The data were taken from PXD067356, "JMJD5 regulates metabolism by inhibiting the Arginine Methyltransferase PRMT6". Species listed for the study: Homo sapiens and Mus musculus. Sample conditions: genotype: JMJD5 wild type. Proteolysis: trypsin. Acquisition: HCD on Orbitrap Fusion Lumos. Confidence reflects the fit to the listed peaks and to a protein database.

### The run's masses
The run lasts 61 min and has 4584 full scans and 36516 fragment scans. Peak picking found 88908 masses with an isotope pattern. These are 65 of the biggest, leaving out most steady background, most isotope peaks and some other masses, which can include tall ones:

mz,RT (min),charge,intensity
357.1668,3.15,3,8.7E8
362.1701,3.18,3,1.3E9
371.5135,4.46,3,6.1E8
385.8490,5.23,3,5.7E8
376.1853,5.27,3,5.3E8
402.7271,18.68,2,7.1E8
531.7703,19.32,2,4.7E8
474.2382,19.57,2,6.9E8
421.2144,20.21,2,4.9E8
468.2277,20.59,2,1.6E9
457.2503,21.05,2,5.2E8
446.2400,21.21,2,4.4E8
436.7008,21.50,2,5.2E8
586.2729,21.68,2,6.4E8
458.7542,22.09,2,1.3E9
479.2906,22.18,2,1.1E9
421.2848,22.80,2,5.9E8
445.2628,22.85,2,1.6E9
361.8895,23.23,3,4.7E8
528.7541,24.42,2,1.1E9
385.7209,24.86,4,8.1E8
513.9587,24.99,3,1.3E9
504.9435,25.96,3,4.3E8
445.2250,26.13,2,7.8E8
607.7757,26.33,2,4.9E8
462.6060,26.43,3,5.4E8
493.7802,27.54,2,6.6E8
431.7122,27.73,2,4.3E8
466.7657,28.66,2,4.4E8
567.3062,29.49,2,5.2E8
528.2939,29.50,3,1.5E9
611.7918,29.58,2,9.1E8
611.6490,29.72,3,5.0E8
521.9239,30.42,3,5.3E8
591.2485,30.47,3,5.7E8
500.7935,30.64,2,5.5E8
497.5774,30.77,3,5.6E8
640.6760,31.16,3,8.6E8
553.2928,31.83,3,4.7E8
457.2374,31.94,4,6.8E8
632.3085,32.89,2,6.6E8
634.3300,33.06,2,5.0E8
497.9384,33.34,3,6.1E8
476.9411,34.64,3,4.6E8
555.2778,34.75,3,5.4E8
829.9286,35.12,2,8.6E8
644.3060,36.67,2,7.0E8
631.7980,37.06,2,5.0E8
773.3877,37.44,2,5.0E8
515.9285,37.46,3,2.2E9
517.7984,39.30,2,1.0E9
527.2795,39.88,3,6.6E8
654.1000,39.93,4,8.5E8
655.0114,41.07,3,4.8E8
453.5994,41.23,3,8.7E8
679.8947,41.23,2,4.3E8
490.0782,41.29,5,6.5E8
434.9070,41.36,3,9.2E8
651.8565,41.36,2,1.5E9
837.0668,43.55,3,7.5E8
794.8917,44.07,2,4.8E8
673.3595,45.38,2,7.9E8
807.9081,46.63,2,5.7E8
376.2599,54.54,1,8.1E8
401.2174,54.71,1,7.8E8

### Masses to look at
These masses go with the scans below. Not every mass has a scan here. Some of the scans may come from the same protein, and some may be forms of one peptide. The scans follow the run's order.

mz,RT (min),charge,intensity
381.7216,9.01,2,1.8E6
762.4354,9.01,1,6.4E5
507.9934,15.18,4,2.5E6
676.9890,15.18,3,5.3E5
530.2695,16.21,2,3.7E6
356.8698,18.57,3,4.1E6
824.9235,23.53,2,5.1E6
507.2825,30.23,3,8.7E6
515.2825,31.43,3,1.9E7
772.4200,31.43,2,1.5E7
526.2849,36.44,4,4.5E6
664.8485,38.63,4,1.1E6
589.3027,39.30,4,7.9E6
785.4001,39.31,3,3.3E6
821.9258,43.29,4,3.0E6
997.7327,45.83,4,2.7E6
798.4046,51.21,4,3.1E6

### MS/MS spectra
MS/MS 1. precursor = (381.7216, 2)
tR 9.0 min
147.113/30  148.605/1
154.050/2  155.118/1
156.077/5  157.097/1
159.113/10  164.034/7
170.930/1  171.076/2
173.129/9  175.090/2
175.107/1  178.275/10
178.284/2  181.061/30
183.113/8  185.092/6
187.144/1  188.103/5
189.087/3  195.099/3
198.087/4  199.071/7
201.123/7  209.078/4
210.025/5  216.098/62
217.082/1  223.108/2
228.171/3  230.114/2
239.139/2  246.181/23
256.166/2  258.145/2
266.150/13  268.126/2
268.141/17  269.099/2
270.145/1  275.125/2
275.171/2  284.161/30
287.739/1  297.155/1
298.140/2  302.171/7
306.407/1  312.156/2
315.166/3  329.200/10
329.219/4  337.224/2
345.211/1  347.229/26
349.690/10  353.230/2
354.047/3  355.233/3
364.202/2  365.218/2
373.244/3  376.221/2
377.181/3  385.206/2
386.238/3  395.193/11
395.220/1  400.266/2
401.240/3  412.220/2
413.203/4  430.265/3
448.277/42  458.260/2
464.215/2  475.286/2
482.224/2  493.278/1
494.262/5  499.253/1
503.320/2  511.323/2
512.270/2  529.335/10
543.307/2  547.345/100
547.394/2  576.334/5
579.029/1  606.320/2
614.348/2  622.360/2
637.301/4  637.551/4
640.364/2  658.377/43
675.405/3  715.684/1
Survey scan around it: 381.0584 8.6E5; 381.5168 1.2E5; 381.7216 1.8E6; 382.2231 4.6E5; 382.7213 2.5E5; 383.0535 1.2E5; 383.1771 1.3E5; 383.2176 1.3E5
Peak identities:
147.11  y1
173.13  int. VT-CO
183.11  int. VT-H2O
188.10  a2
198.09  b2-H2O
199.07  b2-NH3
201.12  int. VT
216.10  b2
228.17  y2-H2O
246.18  y2
284.16  int. VTT-H2O
297.16  b3-H2O
298.14  b3-NH3
302.17  int. VTT
315.17  b3
329.20  y6-H2O 2+
329.22  y3-H2O
347.23  y3
401.24  int. VTTV
430.27  y4-H2O
448.28  y4
499.25  b5-H2O
529.34  y5-H2O
547.35  y5
658.38  y6-NH3
675.41  y6
Candidates:
1. SQVTTVK (99%)
Source protein: Nuclear factor related to kappa-B-binding protein (NFRKB, Q6P4R8)

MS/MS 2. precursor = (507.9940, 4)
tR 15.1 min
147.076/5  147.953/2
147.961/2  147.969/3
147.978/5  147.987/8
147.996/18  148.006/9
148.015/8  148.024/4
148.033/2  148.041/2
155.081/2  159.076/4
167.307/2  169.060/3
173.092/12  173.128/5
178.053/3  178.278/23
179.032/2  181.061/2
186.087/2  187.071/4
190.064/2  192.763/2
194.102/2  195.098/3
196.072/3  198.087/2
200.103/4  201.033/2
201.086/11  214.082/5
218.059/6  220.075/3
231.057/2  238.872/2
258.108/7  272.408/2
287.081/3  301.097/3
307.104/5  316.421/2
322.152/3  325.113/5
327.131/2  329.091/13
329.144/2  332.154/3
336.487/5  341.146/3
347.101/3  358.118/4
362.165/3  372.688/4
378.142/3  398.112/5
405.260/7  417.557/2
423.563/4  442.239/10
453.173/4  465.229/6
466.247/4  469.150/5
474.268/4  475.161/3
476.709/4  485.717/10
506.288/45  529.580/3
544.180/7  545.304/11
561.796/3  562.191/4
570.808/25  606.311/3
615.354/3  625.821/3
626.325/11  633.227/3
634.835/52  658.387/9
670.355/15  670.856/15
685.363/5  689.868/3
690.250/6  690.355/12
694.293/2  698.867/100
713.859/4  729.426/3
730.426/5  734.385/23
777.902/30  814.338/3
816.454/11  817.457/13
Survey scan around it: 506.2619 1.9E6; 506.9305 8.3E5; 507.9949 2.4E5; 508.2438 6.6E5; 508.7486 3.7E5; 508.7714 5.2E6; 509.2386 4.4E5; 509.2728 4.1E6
Peak identities:
159.08  int. SA
169.06  int. EG-H2O
187.07  int. EG
190.06  int. GC(cam)-CO
200.10  int. AQ
218.06  int. GC(cam)
258.11  b3
329.09  int. EGC(cam)-H2O
329.14  int. AQE
347.10  int. EGC(cam)
423.56  y11 3+
466.25  y13 3+
475.16  b5
506.29  y9 2+
544.18  b6-H2O
562.19  b6
570.81  y10 2+
626.33  y11-NH3 2+
633.23  b7
634.84  y11 2+
670.36  y12 2+
670.86  y12 2+ iso1
689.87  y13-H2O 2+
690.25  b8
690.36  y13-NH3 2+
698.87  y13 2+
734.39  y14 2+
777.90  y15 2+
817.46  y7
Candidates:
1. GAEGC(cam)SAGAQEPPRASRAEK (90%)
Source protein: Protein Shroom2 (SHROOM2, Q13796)
Probable co-eluting peptide: AESALAQQAK [z=2] - b2 201.09, y4 474.27, y5 545.30, y6 658.39, y7 729.43, y8 816.45

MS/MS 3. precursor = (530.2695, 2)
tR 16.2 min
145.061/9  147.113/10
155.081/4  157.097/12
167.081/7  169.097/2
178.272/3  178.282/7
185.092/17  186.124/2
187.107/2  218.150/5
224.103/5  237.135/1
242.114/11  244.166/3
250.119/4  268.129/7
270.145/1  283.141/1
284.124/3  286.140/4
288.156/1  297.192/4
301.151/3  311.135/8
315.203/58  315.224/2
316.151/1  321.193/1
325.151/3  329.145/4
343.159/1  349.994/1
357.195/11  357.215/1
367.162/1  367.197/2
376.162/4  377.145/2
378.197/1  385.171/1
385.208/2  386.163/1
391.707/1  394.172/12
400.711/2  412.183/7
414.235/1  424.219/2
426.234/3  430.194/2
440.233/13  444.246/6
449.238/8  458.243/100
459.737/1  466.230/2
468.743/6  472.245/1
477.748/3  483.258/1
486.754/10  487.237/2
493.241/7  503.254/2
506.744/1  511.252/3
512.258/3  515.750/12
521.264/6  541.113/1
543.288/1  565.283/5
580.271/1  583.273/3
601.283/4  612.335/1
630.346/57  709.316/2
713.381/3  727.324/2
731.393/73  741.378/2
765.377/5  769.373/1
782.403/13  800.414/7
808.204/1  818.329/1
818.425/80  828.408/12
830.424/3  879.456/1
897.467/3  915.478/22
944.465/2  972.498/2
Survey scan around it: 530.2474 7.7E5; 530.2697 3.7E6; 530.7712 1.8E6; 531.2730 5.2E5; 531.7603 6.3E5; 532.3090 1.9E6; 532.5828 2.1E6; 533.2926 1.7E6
Peak identities:
145.06  b2
147.11  y1
155.08  int. GP
157.10  int. PS-CO
167.08  int. PS-H2O
169.10  int. PA
185.09  int. PS
187.11  int. VS
218.15  y2
224.10  b3-H2O
242.11  b3
268.13  int. PST-H2O
270.15  int. STV-H2O
286.14  int. PST
288.16  int. STV
297.19  y3-H2O
301.15  a4
311.14  b4-H2O
315.20  y3
316.15  int. VSE
329.15  b4
343.16  int. GPST
357.20  y7-H2O 2+
385.17  int. SEPA
385.21  int. PSTV
400.71  y8-H2O 2+
412.18  b5-H2O
426.23  y4-H2O
430.19  b5
444.25  y4
449.24  y9-H2O 2+
458.24  y9 2+
477.75  y10-H2O 2+
486.75  y10 2+
511.25  b6-H2O
521.26  p-H2O 2+
601.28  int. PSTVSE
612.34  y6-H2O
630.35  y6
713.38  y7-H2O
727.32  b8-H2O
731.39  y7
800.41  y8-H2O
818.43  y8
897.47  y9-H2O
915.48  y9
972.50  y10
Candidates:
1. SGPSTVSEPAK (99%)
Source protein: Nuclear factor related to kappa-B-binding protein (NFRKB, Q6P4R8)

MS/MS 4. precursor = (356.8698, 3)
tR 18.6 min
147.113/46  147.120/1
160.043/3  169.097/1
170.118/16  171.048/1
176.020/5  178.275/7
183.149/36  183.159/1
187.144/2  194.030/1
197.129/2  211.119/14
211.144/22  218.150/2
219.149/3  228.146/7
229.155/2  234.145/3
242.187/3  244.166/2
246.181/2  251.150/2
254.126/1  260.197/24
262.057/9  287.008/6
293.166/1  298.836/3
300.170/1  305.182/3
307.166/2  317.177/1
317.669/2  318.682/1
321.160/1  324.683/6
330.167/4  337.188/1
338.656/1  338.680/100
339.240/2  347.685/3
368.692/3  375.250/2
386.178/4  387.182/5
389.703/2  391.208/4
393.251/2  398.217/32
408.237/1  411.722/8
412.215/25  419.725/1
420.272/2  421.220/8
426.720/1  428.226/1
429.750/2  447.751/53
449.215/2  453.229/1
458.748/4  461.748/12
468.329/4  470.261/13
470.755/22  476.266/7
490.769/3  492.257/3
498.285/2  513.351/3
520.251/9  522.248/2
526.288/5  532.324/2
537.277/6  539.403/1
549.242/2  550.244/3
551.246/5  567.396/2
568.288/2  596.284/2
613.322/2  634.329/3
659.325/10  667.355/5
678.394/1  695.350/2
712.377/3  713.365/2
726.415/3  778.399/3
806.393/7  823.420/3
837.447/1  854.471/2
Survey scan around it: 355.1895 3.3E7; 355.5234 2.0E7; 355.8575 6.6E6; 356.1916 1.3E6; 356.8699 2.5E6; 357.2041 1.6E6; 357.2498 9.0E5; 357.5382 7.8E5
Peak identities:
147.11  y1
197.13  y3 2+
211.12  b2-NH3
228.15  b2
229.16  y2-NH3
246.18  y2
330.17  b5-NH3 2+
338.68  b5 2+
391.21  b3
393.25  y3
412.22  b6 2+
449.22  int. RYE
461.75  b7 2+
490.77  y7-NH3 2+
492.26  a4
520.25  b4
532.32  y4-NH3
596.28  int. YERF
659.33  b5-NH3
678.39  y5
806.39  b6-NH3
823.42  b6
Candidates:
1. ARYERFVK (99%)
Source protein: DBIRD complex subunit ZNF326 (ZNF326, Q5BKZ1)

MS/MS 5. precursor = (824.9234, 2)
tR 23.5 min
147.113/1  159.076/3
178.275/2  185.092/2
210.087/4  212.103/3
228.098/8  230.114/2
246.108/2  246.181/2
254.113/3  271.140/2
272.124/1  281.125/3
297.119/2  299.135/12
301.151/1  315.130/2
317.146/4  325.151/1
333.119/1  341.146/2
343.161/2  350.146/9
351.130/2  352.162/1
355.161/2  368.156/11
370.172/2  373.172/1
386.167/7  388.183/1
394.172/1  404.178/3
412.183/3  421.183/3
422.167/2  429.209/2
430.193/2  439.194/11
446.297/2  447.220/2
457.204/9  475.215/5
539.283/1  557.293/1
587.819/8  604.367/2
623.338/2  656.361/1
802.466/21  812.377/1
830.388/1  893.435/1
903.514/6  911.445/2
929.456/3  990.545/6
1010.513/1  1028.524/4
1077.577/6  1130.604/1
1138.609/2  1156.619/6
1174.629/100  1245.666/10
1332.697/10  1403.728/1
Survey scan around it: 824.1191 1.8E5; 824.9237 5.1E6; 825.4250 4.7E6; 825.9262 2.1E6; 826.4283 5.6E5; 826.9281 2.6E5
Peak identities:
147.11  y1
159.08  b2
185.09  int. PS
212.10  int. ASA-H2O
228.10  b3-H2O
230.11  int. ASA
246.11  b3
246.18  y2
254.11  int. PSS-H2O
272.12  int. PSS
299.14  b4-H2O
317.15  b4
343.16  int. SAPS
373.17  int. PSST
386.17  b5-H2O
404.18  b5
446.30  y4
447.22  a6
457.20  b6-H2O
475.22  b6
557.29  int. PTGTTV
587.82  y12 2+
604.37  y6
623.34  y13 2+
802.47  y8
903.51  y9
990.55  y10
1077.58  y11
1156.62  y12-H2O
1174.63  y12
1245.67  y13
1332.70  y14
1403.73  y15
Candidates:
1. ASSASAPSSTPTGTTVVK (99%)
Source protein: Nuclear factor related to kappa-B-binding protein (NFRKB, Q6P4R8)

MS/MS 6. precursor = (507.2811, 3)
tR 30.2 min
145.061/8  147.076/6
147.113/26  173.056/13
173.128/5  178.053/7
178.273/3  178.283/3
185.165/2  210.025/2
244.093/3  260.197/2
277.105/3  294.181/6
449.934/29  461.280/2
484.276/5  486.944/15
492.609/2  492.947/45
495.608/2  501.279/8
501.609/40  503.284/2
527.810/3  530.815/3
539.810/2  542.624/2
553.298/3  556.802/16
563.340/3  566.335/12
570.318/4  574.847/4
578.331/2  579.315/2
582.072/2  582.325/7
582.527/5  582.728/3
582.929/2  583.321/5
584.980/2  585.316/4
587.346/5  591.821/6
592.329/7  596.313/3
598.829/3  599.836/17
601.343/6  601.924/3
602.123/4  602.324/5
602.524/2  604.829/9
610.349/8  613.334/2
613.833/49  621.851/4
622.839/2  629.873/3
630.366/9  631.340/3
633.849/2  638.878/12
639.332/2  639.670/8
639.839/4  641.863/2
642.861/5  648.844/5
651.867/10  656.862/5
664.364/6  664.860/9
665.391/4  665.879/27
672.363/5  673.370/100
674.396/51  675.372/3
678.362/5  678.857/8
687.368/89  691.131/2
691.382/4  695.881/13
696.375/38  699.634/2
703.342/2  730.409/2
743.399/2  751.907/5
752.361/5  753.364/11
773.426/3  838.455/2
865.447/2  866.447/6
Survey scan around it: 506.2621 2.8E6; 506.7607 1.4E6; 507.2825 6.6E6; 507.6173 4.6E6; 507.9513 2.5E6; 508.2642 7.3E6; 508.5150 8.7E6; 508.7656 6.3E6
Peak identities:
145.06  a1
147.11  y1
173.06  b1
244.09  b2
294.18  y2
449.93  y12 3+
461.28  y8 2+
484.28  b8 2+
501.28  p-H2O 3+
501.61  p-NH3 3+
530.82  y9-NH3 2+
553.30  y5
566.34  y10-NH3 2+
570.32  b10 2+
574.85  y10 2+
604.83  b11-H2O 2+
613.83  b11 2+
629.87  y11-H2O 2+
630.37  y11-NH3 2+
638.88  y11 2+
665.39  y12-H2O 2+
665.88  y12-NH3 2+
674.40  y12 2+
678.36  b12-H2O 2+
678.86  b12-NH3 2+
687.37  b12 2+
691.38  y6-H2O
Candidates:
1. (carb)-EAQARVLRATSFK (85%)
Source protein: Protein Shroom2 (SHROOM2, Q13796)

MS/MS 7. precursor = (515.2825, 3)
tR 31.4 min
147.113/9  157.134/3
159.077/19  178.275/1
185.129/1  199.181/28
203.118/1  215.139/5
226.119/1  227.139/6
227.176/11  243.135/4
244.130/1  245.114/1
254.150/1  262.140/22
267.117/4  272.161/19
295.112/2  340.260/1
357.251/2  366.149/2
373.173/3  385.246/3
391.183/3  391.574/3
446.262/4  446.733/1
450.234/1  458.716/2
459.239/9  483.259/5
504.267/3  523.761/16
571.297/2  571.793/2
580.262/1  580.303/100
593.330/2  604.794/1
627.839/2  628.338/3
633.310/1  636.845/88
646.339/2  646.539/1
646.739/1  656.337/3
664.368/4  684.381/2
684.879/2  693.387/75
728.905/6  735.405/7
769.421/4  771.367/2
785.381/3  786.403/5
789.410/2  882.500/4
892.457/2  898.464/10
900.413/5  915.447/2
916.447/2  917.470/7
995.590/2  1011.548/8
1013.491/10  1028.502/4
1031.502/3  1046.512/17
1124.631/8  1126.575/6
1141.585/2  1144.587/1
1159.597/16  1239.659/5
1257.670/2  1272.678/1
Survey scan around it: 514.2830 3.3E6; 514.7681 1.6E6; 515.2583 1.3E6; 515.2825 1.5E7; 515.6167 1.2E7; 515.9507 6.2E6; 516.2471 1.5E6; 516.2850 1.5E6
Peak identities:
147.11  y1
157.13  int. AL-CO
159.08  b2
185.13  int. AL
199.18  int. LI-CO
215.14  int. IE-CO
227.18  int. LI
243.14  int. IE
244.13  y2-H2O
245.11  y2-NH3
254.15  b3-H2O
262.14  y2
272.16  b3
340.26  int. LII
357.25  a4
373.17  y3-H2O
385.25  b4
391.18  y3
450.23  y7-H2O 2+
459.24  y7 2+
504.27  y4
523.76  y8 2+
571.30  y9-H2O 2+
571.79  y9-NH3 2+
580.30  y9 2+
627.84  y10-H2O 2+
628.34  y10-NH3 2+
633.31  y5
636.85  y10 2+
684.38  y11-H2O 2+
684.88  y11-NH3 2+
693.39  y11 2+
728.91  y12 2+
789.41  y6
917.47  y7
1028.50  y8-H2O
1046.51  y8
1141.59  y9-H2O
1159.60  y9
1272.68  y10
Candidates:
1. SALIIEQRELEDK (99%)
Source protein: Protein Shroom2 (SHROOM2, Q13796)

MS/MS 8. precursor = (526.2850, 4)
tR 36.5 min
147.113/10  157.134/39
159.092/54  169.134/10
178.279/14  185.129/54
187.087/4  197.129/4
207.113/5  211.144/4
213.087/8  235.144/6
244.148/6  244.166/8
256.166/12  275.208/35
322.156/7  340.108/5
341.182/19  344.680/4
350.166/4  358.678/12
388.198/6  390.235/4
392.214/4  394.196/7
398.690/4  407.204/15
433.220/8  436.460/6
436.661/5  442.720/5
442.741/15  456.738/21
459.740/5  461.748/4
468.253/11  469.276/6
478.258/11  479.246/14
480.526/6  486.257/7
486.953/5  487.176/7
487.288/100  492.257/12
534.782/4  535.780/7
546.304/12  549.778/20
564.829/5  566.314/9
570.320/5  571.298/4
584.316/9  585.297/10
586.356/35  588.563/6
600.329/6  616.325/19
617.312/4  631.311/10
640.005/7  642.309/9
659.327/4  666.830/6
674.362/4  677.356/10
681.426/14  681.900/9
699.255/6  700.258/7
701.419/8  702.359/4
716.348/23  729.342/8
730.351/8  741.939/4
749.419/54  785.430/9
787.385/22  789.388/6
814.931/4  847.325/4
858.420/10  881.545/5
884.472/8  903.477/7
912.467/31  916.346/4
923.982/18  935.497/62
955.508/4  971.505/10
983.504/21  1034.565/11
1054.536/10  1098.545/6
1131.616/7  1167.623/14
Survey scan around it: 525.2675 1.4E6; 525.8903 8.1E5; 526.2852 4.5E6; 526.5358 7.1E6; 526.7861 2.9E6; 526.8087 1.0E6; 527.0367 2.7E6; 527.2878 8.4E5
Peak identities:
147.11  y1
157.13  a2
159.09  imm(W)
169.13  int. PV-CO
185.13  b2
197.13  int. PV
213.09  int. PD
235.14  y4-H2O 2+
244.15  y4 2+
256.17  b3
275.21  y2
341.18  int. PDK
390.24  y3
459.74  y7-NH3 2+
468.25  y7 2+
469.28  y4-H2O
486.26  b10 2+
487.29  y4
534.78  b11 2+
566.31  y9 2+
584.32  b12 2+
586.36  y5
616.33  y16 3+
640.01  y17 3+
659.33  int. PGRSNF
677.36  b13 2+
749.42  y6
923.98  y16 2+
935.50  y7
971.51  b10
1034.57  y8
1131.62  y9
1167.62  b12
Candidates:
1. LAAPGRSNFGPVWYVPDKK (99%)
Source protein: Protein Shroom2 (SHROOM2, Q13796)

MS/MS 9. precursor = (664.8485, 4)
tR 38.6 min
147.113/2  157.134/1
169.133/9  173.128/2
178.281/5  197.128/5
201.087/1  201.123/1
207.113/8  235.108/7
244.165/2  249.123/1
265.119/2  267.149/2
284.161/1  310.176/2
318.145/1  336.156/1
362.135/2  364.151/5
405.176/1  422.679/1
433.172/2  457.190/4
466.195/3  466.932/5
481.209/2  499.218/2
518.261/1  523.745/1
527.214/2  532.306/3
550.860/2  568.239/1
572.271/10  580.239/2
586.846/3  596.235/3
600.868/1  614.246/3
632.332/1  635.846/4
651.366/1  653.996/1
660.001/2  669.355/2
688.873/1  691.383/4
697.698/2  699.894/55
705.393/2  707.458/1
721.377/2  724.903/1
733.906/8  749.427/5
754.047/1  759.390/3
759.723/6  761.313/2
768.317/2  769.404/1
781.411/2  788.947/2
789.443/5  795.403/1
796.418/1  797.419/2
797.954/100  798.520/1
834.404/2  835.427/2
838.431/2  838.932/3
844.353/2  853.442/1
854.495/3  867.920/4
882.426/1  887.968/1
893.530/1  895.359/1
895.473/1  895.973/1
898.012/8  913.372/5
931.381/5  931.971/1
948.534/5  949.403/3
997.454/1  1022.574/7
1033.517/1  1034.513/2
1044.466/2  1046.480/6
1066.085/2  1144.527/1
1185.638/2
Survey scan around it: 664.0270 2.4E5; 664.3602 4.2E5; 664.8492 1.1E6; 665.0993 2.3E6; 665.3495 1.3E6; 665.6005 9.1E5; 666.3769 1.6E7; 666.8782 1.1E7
Peak identities:
147.11  y1
169.13  int. PV-CO
173.13  int. SL-CO
197.13  int. PV
201.09  int. AE
201.12  int. SL
207.11  a2
235.11  b2
249.12  int. FT
336.16  a3
364.15  b3
466.93  y12 3+
499.22  a4
527.21  b4
532.31  y14 3+
586.85  y10 2+
596.24  b5-H2O
614.25  b5
651.37  y11 2+
691.38  y12-NH3 2+
699.89  y12 2+
749.43  y13 2+
761.31  b6
788.95  y14-H2O 2+
789.44  y14-NH3 2+
797.95  y14 2+
844.35  b7-H2O
854.50  y15 2+
898.01  y16 2+
931.38  b8-H2O
948.53  y17 2+
1044.47  b9-H2O
Candidates:
1. YAEYSFTSLPVPESNLRTRNAIK (99%)
Source protein: Telomere-associated protein RIF1 (RIF1, Q5UIP0)

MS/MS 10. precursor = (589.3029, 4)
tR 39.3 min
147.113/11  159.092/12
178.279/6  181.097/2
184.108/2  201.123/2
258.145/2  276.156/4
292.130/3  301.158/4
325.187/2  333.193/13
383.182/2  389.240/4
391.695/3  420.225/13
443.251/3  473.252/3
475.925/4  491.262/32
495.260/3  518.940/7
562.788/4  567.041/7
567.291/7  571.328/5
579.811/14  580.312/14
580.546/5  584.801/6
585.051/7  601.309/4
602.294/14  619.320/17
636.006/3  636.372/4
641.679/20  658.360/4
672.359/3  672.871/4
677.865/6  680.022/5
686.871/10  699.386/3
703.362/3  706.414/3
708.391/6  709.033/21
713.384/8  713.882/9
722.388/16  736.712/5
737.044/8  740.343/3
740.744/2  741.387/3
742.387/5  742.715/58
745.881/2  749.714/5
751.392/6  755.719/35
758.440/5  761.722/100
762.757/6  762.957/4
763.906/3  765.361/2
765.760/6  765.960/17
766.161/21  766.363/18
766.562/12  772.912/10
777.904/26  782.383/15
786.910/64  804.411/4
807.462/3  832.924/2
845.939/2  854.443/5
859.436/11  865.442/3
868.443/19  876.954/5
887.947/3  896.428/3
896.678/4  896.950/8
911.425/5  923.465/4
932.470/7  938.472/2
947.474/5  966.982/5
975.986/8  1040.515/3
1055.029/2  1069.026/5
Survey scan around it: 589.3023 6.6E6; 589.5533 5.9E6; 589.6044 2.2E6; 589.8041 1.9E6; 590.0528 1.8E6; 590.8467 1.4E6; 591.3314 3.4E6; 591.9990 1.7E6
Peak identities:
147.11  y1
159.09  imm(W)
292.13  int. YQ
301.16  y5-H2O 2+
333.19  y2
383.18  y6-NH3 2+
391.70  y6 2+
420.23  y3
473.25  y4-H2O
491.26  y4
584.80  p-H2O 4+
585.05  p-NH3 4+
601.31  y5-H2O
602.29  y5-NH3
619.32  y5
641.68  y16 3+
677.87  b13-H2O 2+
680.02  y17 3+
686.87  b13 2+
709.03  y18 3+
713.38  b14-H2O 2+
713.88  b14-NH3 2+
722.39  b14 2+
742.72  y19 3+
761.72  y20 3+
765.36  y6-NH3
777.90  b15-H2O 2+
782.38  y6
786.91  b15 2+
859.44  b16-H2O 2+
868.44  b16 2+
911.43  y7
923.47  b17-H2O 2+
932.47  b17 2+
Candidates:
1. AGTSDLPRRLGTFAEYQASWK (99%)
Source protein: Protein Shroom2 (SHROOM2, Q13796)

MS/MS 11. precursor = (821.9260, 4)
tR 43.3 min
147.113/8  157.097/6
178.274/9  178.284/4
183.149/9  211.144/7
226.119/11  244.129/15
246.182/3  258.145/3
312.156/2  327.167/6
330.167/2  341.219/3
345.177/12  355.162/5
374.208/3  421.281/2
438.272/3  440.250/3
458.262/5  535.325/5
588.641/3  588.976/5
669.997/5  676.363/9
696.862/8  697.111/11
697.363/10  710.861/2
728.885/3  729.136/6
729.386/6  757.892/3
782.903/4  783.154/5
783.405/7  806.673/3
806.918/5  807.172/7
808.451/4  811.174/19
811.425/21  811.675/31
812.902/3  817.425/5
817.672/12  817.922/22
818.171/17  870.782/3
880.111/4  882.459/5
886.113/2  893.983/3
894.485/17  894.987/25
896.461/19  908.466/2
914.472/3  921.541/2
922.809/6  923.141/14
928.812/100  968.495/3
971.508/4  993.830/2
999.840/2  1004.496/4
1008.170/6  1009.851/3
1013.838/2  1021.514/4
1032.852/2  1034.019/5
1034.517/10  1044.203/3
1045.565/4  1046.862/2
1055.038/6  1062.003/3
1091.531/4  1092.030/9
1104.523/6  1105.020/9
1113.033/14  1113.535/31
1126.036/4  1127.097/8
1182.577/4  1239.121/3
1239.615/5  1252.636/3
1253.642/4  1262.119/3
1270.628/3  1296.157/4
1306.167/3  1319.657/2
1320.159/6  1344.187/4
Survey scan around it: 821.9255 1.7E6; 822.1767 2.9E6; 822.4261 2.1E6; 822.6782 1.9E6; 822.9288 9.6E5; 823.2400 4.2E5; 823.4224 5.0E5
Peak identities:
147.11  y1
157.10  b1
246.18  y2
258.15  b2
345.18  a3
355.16  b3-H2O
421.28  int. PPLL
588.64  y15 3+
588.98  y15 3+ iso1
670.00  y17 3+
676.36  y6
728.89  y25 4+
729.14  y25 4+ iso1
729.39  y25 4+ iso2
782.90  y27 4+
783.15  y27 4+ iso1
783.41  y27 4+ iso2
808.45  b7
817.43  p-H2O 4+
817.67  p-NH3 4+
817.92  p-NH3 4+ iso1
818.17  p-NH3 4+ iso2
882.46  y15 2+
896.46  y23 3+
908.47  b23 3+
921.54  b8
928.81  y24 3+
971.51  y25 3+
1004.50  y17 2+
1009.85  y26 3+
1013.84  b26 3+
1046.86  b27 3+
1062.00  y18 2+
1126.04  y19 2+
1182.58  y20 2+
1239.12  y21 2+
1239.62  y21 2+ iso1
1296.16  b22-H2O 2+
1344.19  y23 2+
Candidates:
1. (carb)-LTDKPPLLIQDEDSTRIERVMDNNTTVK (60%)
Source protein: Protein Shroom2 (SHROOM2, Q13796), if the peptide is right

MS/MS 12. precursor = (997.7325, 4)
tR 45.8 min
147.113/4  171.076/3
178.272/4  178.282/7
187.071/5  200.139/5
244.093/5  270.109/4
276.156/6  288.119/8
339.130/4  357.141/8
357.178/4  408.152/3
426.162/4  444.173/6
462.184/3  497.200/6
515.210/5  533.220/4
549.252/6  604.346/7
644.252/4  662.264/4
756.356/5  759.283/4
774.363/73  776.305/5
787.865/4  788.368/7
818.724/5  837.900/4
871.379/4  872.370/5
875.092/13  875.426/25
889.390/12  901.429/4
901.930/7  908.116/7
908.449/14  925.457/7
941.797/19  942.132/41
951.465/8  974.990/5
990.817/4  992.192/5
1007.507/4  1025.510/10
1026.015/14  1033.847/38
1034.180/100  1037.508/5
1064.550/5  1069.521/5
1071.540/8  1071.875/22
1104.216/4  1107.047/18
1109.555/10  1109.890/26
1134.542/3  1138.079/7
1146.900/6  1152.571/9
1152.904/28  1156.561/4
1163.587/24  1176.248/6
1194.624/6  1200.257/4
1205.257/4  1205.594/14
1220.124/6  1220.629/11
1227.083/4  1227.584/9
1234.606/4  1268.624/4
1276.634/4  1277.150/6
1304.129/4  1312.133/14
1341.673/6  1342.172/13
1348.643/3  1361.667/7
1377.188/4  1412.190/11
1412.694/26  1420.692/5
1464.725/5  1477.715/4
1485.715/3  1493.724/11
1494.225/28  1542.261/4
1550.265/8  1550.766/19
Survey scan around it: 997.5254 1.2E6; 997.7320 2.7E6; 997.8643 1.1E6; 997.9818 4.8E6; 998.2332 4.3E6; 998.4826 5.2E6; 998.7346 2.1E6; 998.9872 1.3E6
Peak identities:
147.11  y1
187.07  b2
244.09  int. AGD
270.11  b3-H2O
276.16  y2
288.12  b3
357.14  b4-H2O
357.18  int. ENI
444.17  b5-H2O
462.18  b5
515.21  b6-H2O
533.22  b6
549.25  y5
644.25  b7-H2O
662.26  b7
759.28  b8-NH3
774.36  y7
776.31  b8
871.38  b9-H2O
872.37  b9-NH3
875.09  y25 3+
875.43  y25 3+ iso1
889.39  b9
908.12  y26 3+
908.45  y26 3+ iso1
941.80  y27 3+
942.13  y27 3+ iso1
1033.85  b30 3+
1034.18  b30 3+ iso1
1069.52  y21 2+
1071.54  y30 3+
1071.88  y30 3+ iso1
1109.56  y31 3+
1109.89  y31 3+ iso1
1152.57  y32 3+
1152.90  y32 3+ iso1
1176.25  y33 3+
1205.26  y34 3+
1205.59  y34 3+ iso1
1227.08  y23 2+
1227.58  y23 2+ iso1
1312.13  y25 2+
1342.17  b25-H2O 2+
1361.67  y26 2+
1412.19  y27 2+
1412.69  y27 2+ iso1
1477.72  b28-NH3 2+
1493.72  y28 2+
1494.23  y28 2+ iso1
1550.27  b30 2+
1550.77  b30 2+ iso1
Candidates:
1. ADTSSAENILYTVGLWEAPRQGGRQAQAAGDPQGSEEK (99%)
Source protein: Protein Shroom2 (SHROOM2, Q13796)

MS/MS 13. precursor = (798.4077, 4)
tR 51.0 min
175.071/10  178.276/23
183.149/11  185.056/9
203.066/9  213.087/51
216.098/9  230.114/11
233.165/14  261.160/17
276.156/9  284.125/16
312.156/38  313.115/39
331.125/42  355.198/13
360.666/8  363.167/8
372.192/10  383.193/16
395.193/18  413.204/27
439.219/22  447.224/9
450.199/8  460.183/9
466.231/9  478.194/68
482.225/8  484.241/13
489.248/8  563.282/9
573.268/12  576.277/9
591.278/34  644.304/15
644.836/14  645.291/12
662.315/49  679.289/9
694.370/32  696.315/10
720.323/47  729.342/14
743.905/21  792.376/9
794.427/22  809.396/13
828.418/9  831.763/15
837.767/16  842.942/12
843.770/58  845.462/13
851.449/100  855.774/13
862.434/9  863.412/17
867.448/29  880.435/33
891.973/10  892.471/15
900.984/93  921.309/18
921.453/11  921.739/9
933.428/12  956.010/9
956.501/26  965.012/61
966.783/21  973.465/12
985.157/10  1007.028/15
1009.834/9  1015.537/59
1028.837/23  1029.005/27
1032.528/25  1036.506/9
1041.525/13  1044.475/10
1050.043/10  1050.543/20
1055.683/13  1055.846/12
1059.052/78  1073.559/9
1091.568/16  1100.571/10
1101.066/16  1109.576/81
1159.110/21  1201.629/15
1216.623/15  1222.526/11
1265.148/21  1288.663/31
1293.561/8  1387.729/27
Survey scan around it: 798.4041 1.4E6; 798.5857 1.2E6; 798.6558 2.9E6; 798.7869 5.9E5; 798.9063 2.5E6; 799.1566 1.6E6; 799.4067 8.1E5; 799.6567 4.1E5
Peak identities:
175.07  a2
185.06  b2-H2O
203.07  b2
213.09  int. PD
216.10  int. SQ
230.11  int. TQ
233.17  int. FL-CO
261.16  int. FL
276.16  y2
284.13  int. APD
312.16  int. PDV
313.12  b3-H2O
331.13  b3
363.17  int. SQF
383.19  int. APDV
413.20  int. PDVT
439.22  y3
450.20  a4
460.18  b4-H2O
478.19  b4
563.28  a5
573.27  b5-H2O
576.28  y4
591.28  b5
644.30  b6-H2O
644.84  y11 2+
645.29  b6-NH3
662.32  b6
694.37  y12 2+
743.91  y13 2+
794.43  y14 2+
842.94  y15-NH3 2+
843.77  y23 3+
845.46  y6
851.45  y15 2+
867.45  y24 3+
891.97  y16-H2O 2+
892.47  y16-NH3 2+
900.98  y16 2+
956.01  y17-H2O 2+
956.50  y17-NH3 2+
965.01  y17 2+
973.47  b9
1007.03  y18-NH3 2+
1015.54  y18 2+
1050.04  y19-H2O 2+
1050.54  y19-NH3 2+
1059.05  y19 2+
1100.57  y20-H2O 2+
1101.07  y20-NH3 2+
1109.58  y20 2+
1159.11  y21 2+
1201.63  y10
1216.62  y22 2+
1265.15  y23 2+
1288.66  y11
1387.73  y12
Candidates:
1. DSQFLAPDVTSTQVNTVVSGALDRLHYEK (99%)
Source protein: Nuclear factor related to kappa-B-binding protein (NFRKB, Q6P4R8)

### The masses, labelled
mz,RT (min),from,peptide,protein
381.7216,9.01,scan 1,SQVTTVK,NFRKB
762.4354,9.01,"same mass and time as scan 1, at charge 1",SQVTTVK,NFRKB
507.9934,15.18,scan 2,GAEGC(cam)SAGAQEPPRASRAEK,SHROOM2
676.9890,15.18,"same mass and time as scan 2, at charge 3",GAEGC(cam)SAGAQEPPRASRAEK,SHROOM2
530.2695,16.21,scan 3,SGPSTVSEPAK,NFRKB
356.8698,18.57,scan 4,ARYERFVK,ZNF326
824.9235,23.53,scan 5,ASSASAPSSTPTGTTVVK,NFRKB
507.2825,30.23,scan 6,(carb)-EAQARVLRATSFK,SHROOM2
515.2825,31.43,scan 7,SALIIEQRELEDK,SHROOM2
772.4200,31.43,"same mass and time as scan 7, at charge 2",SALIIEQRELEDK,SHROOM2
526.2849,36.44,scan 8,LAAPGRSNFGPVWYVPDKK,SHROOM2
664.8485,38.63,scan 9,YAEYSFTSLPVPESNLRTRNAIK,RIF1
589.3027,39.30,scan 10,AGTSDLPRRLGTFAEYQASWK,SHROOM2
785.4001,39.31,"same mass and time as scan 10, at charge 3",AGTSDLPRRLGTFAEYQASWK,SHROOM2
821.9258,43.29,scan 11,(carb)-LTDKPPLLIQDEDSTRIERVMDNNTTVK (uncertain),"SHROOM2, if the peptide is right"
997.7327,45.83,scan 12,ADTSSAENILYTVGLWEAPRQGGRQAQAAGDPQGSEEK,SHROOM2
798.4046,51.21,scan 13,DSQFLAPDVTSTQVNTVVSGALDRLHYEK,NFRKB

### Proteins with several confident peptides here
- Scans 1, 3, 5 and 13: 4 peptides of Nuclear factor related to kappa-B-binding protein (NFRKB, Q6P4R8). These scans cover residues 606-634, 746-756, 983-989 and 1026-1043 of its 1299 residues.
- Scans 2, 6, 7, 8, 10 and 12: 6 peptides of Protein Shroom2 (SHROOM2, Q13796). These scans cover residues 227-264, 290-308, 541-560, 686-698, 861-881 and 1583-1595 of its 1616 residues. Scan 11 may belong here too.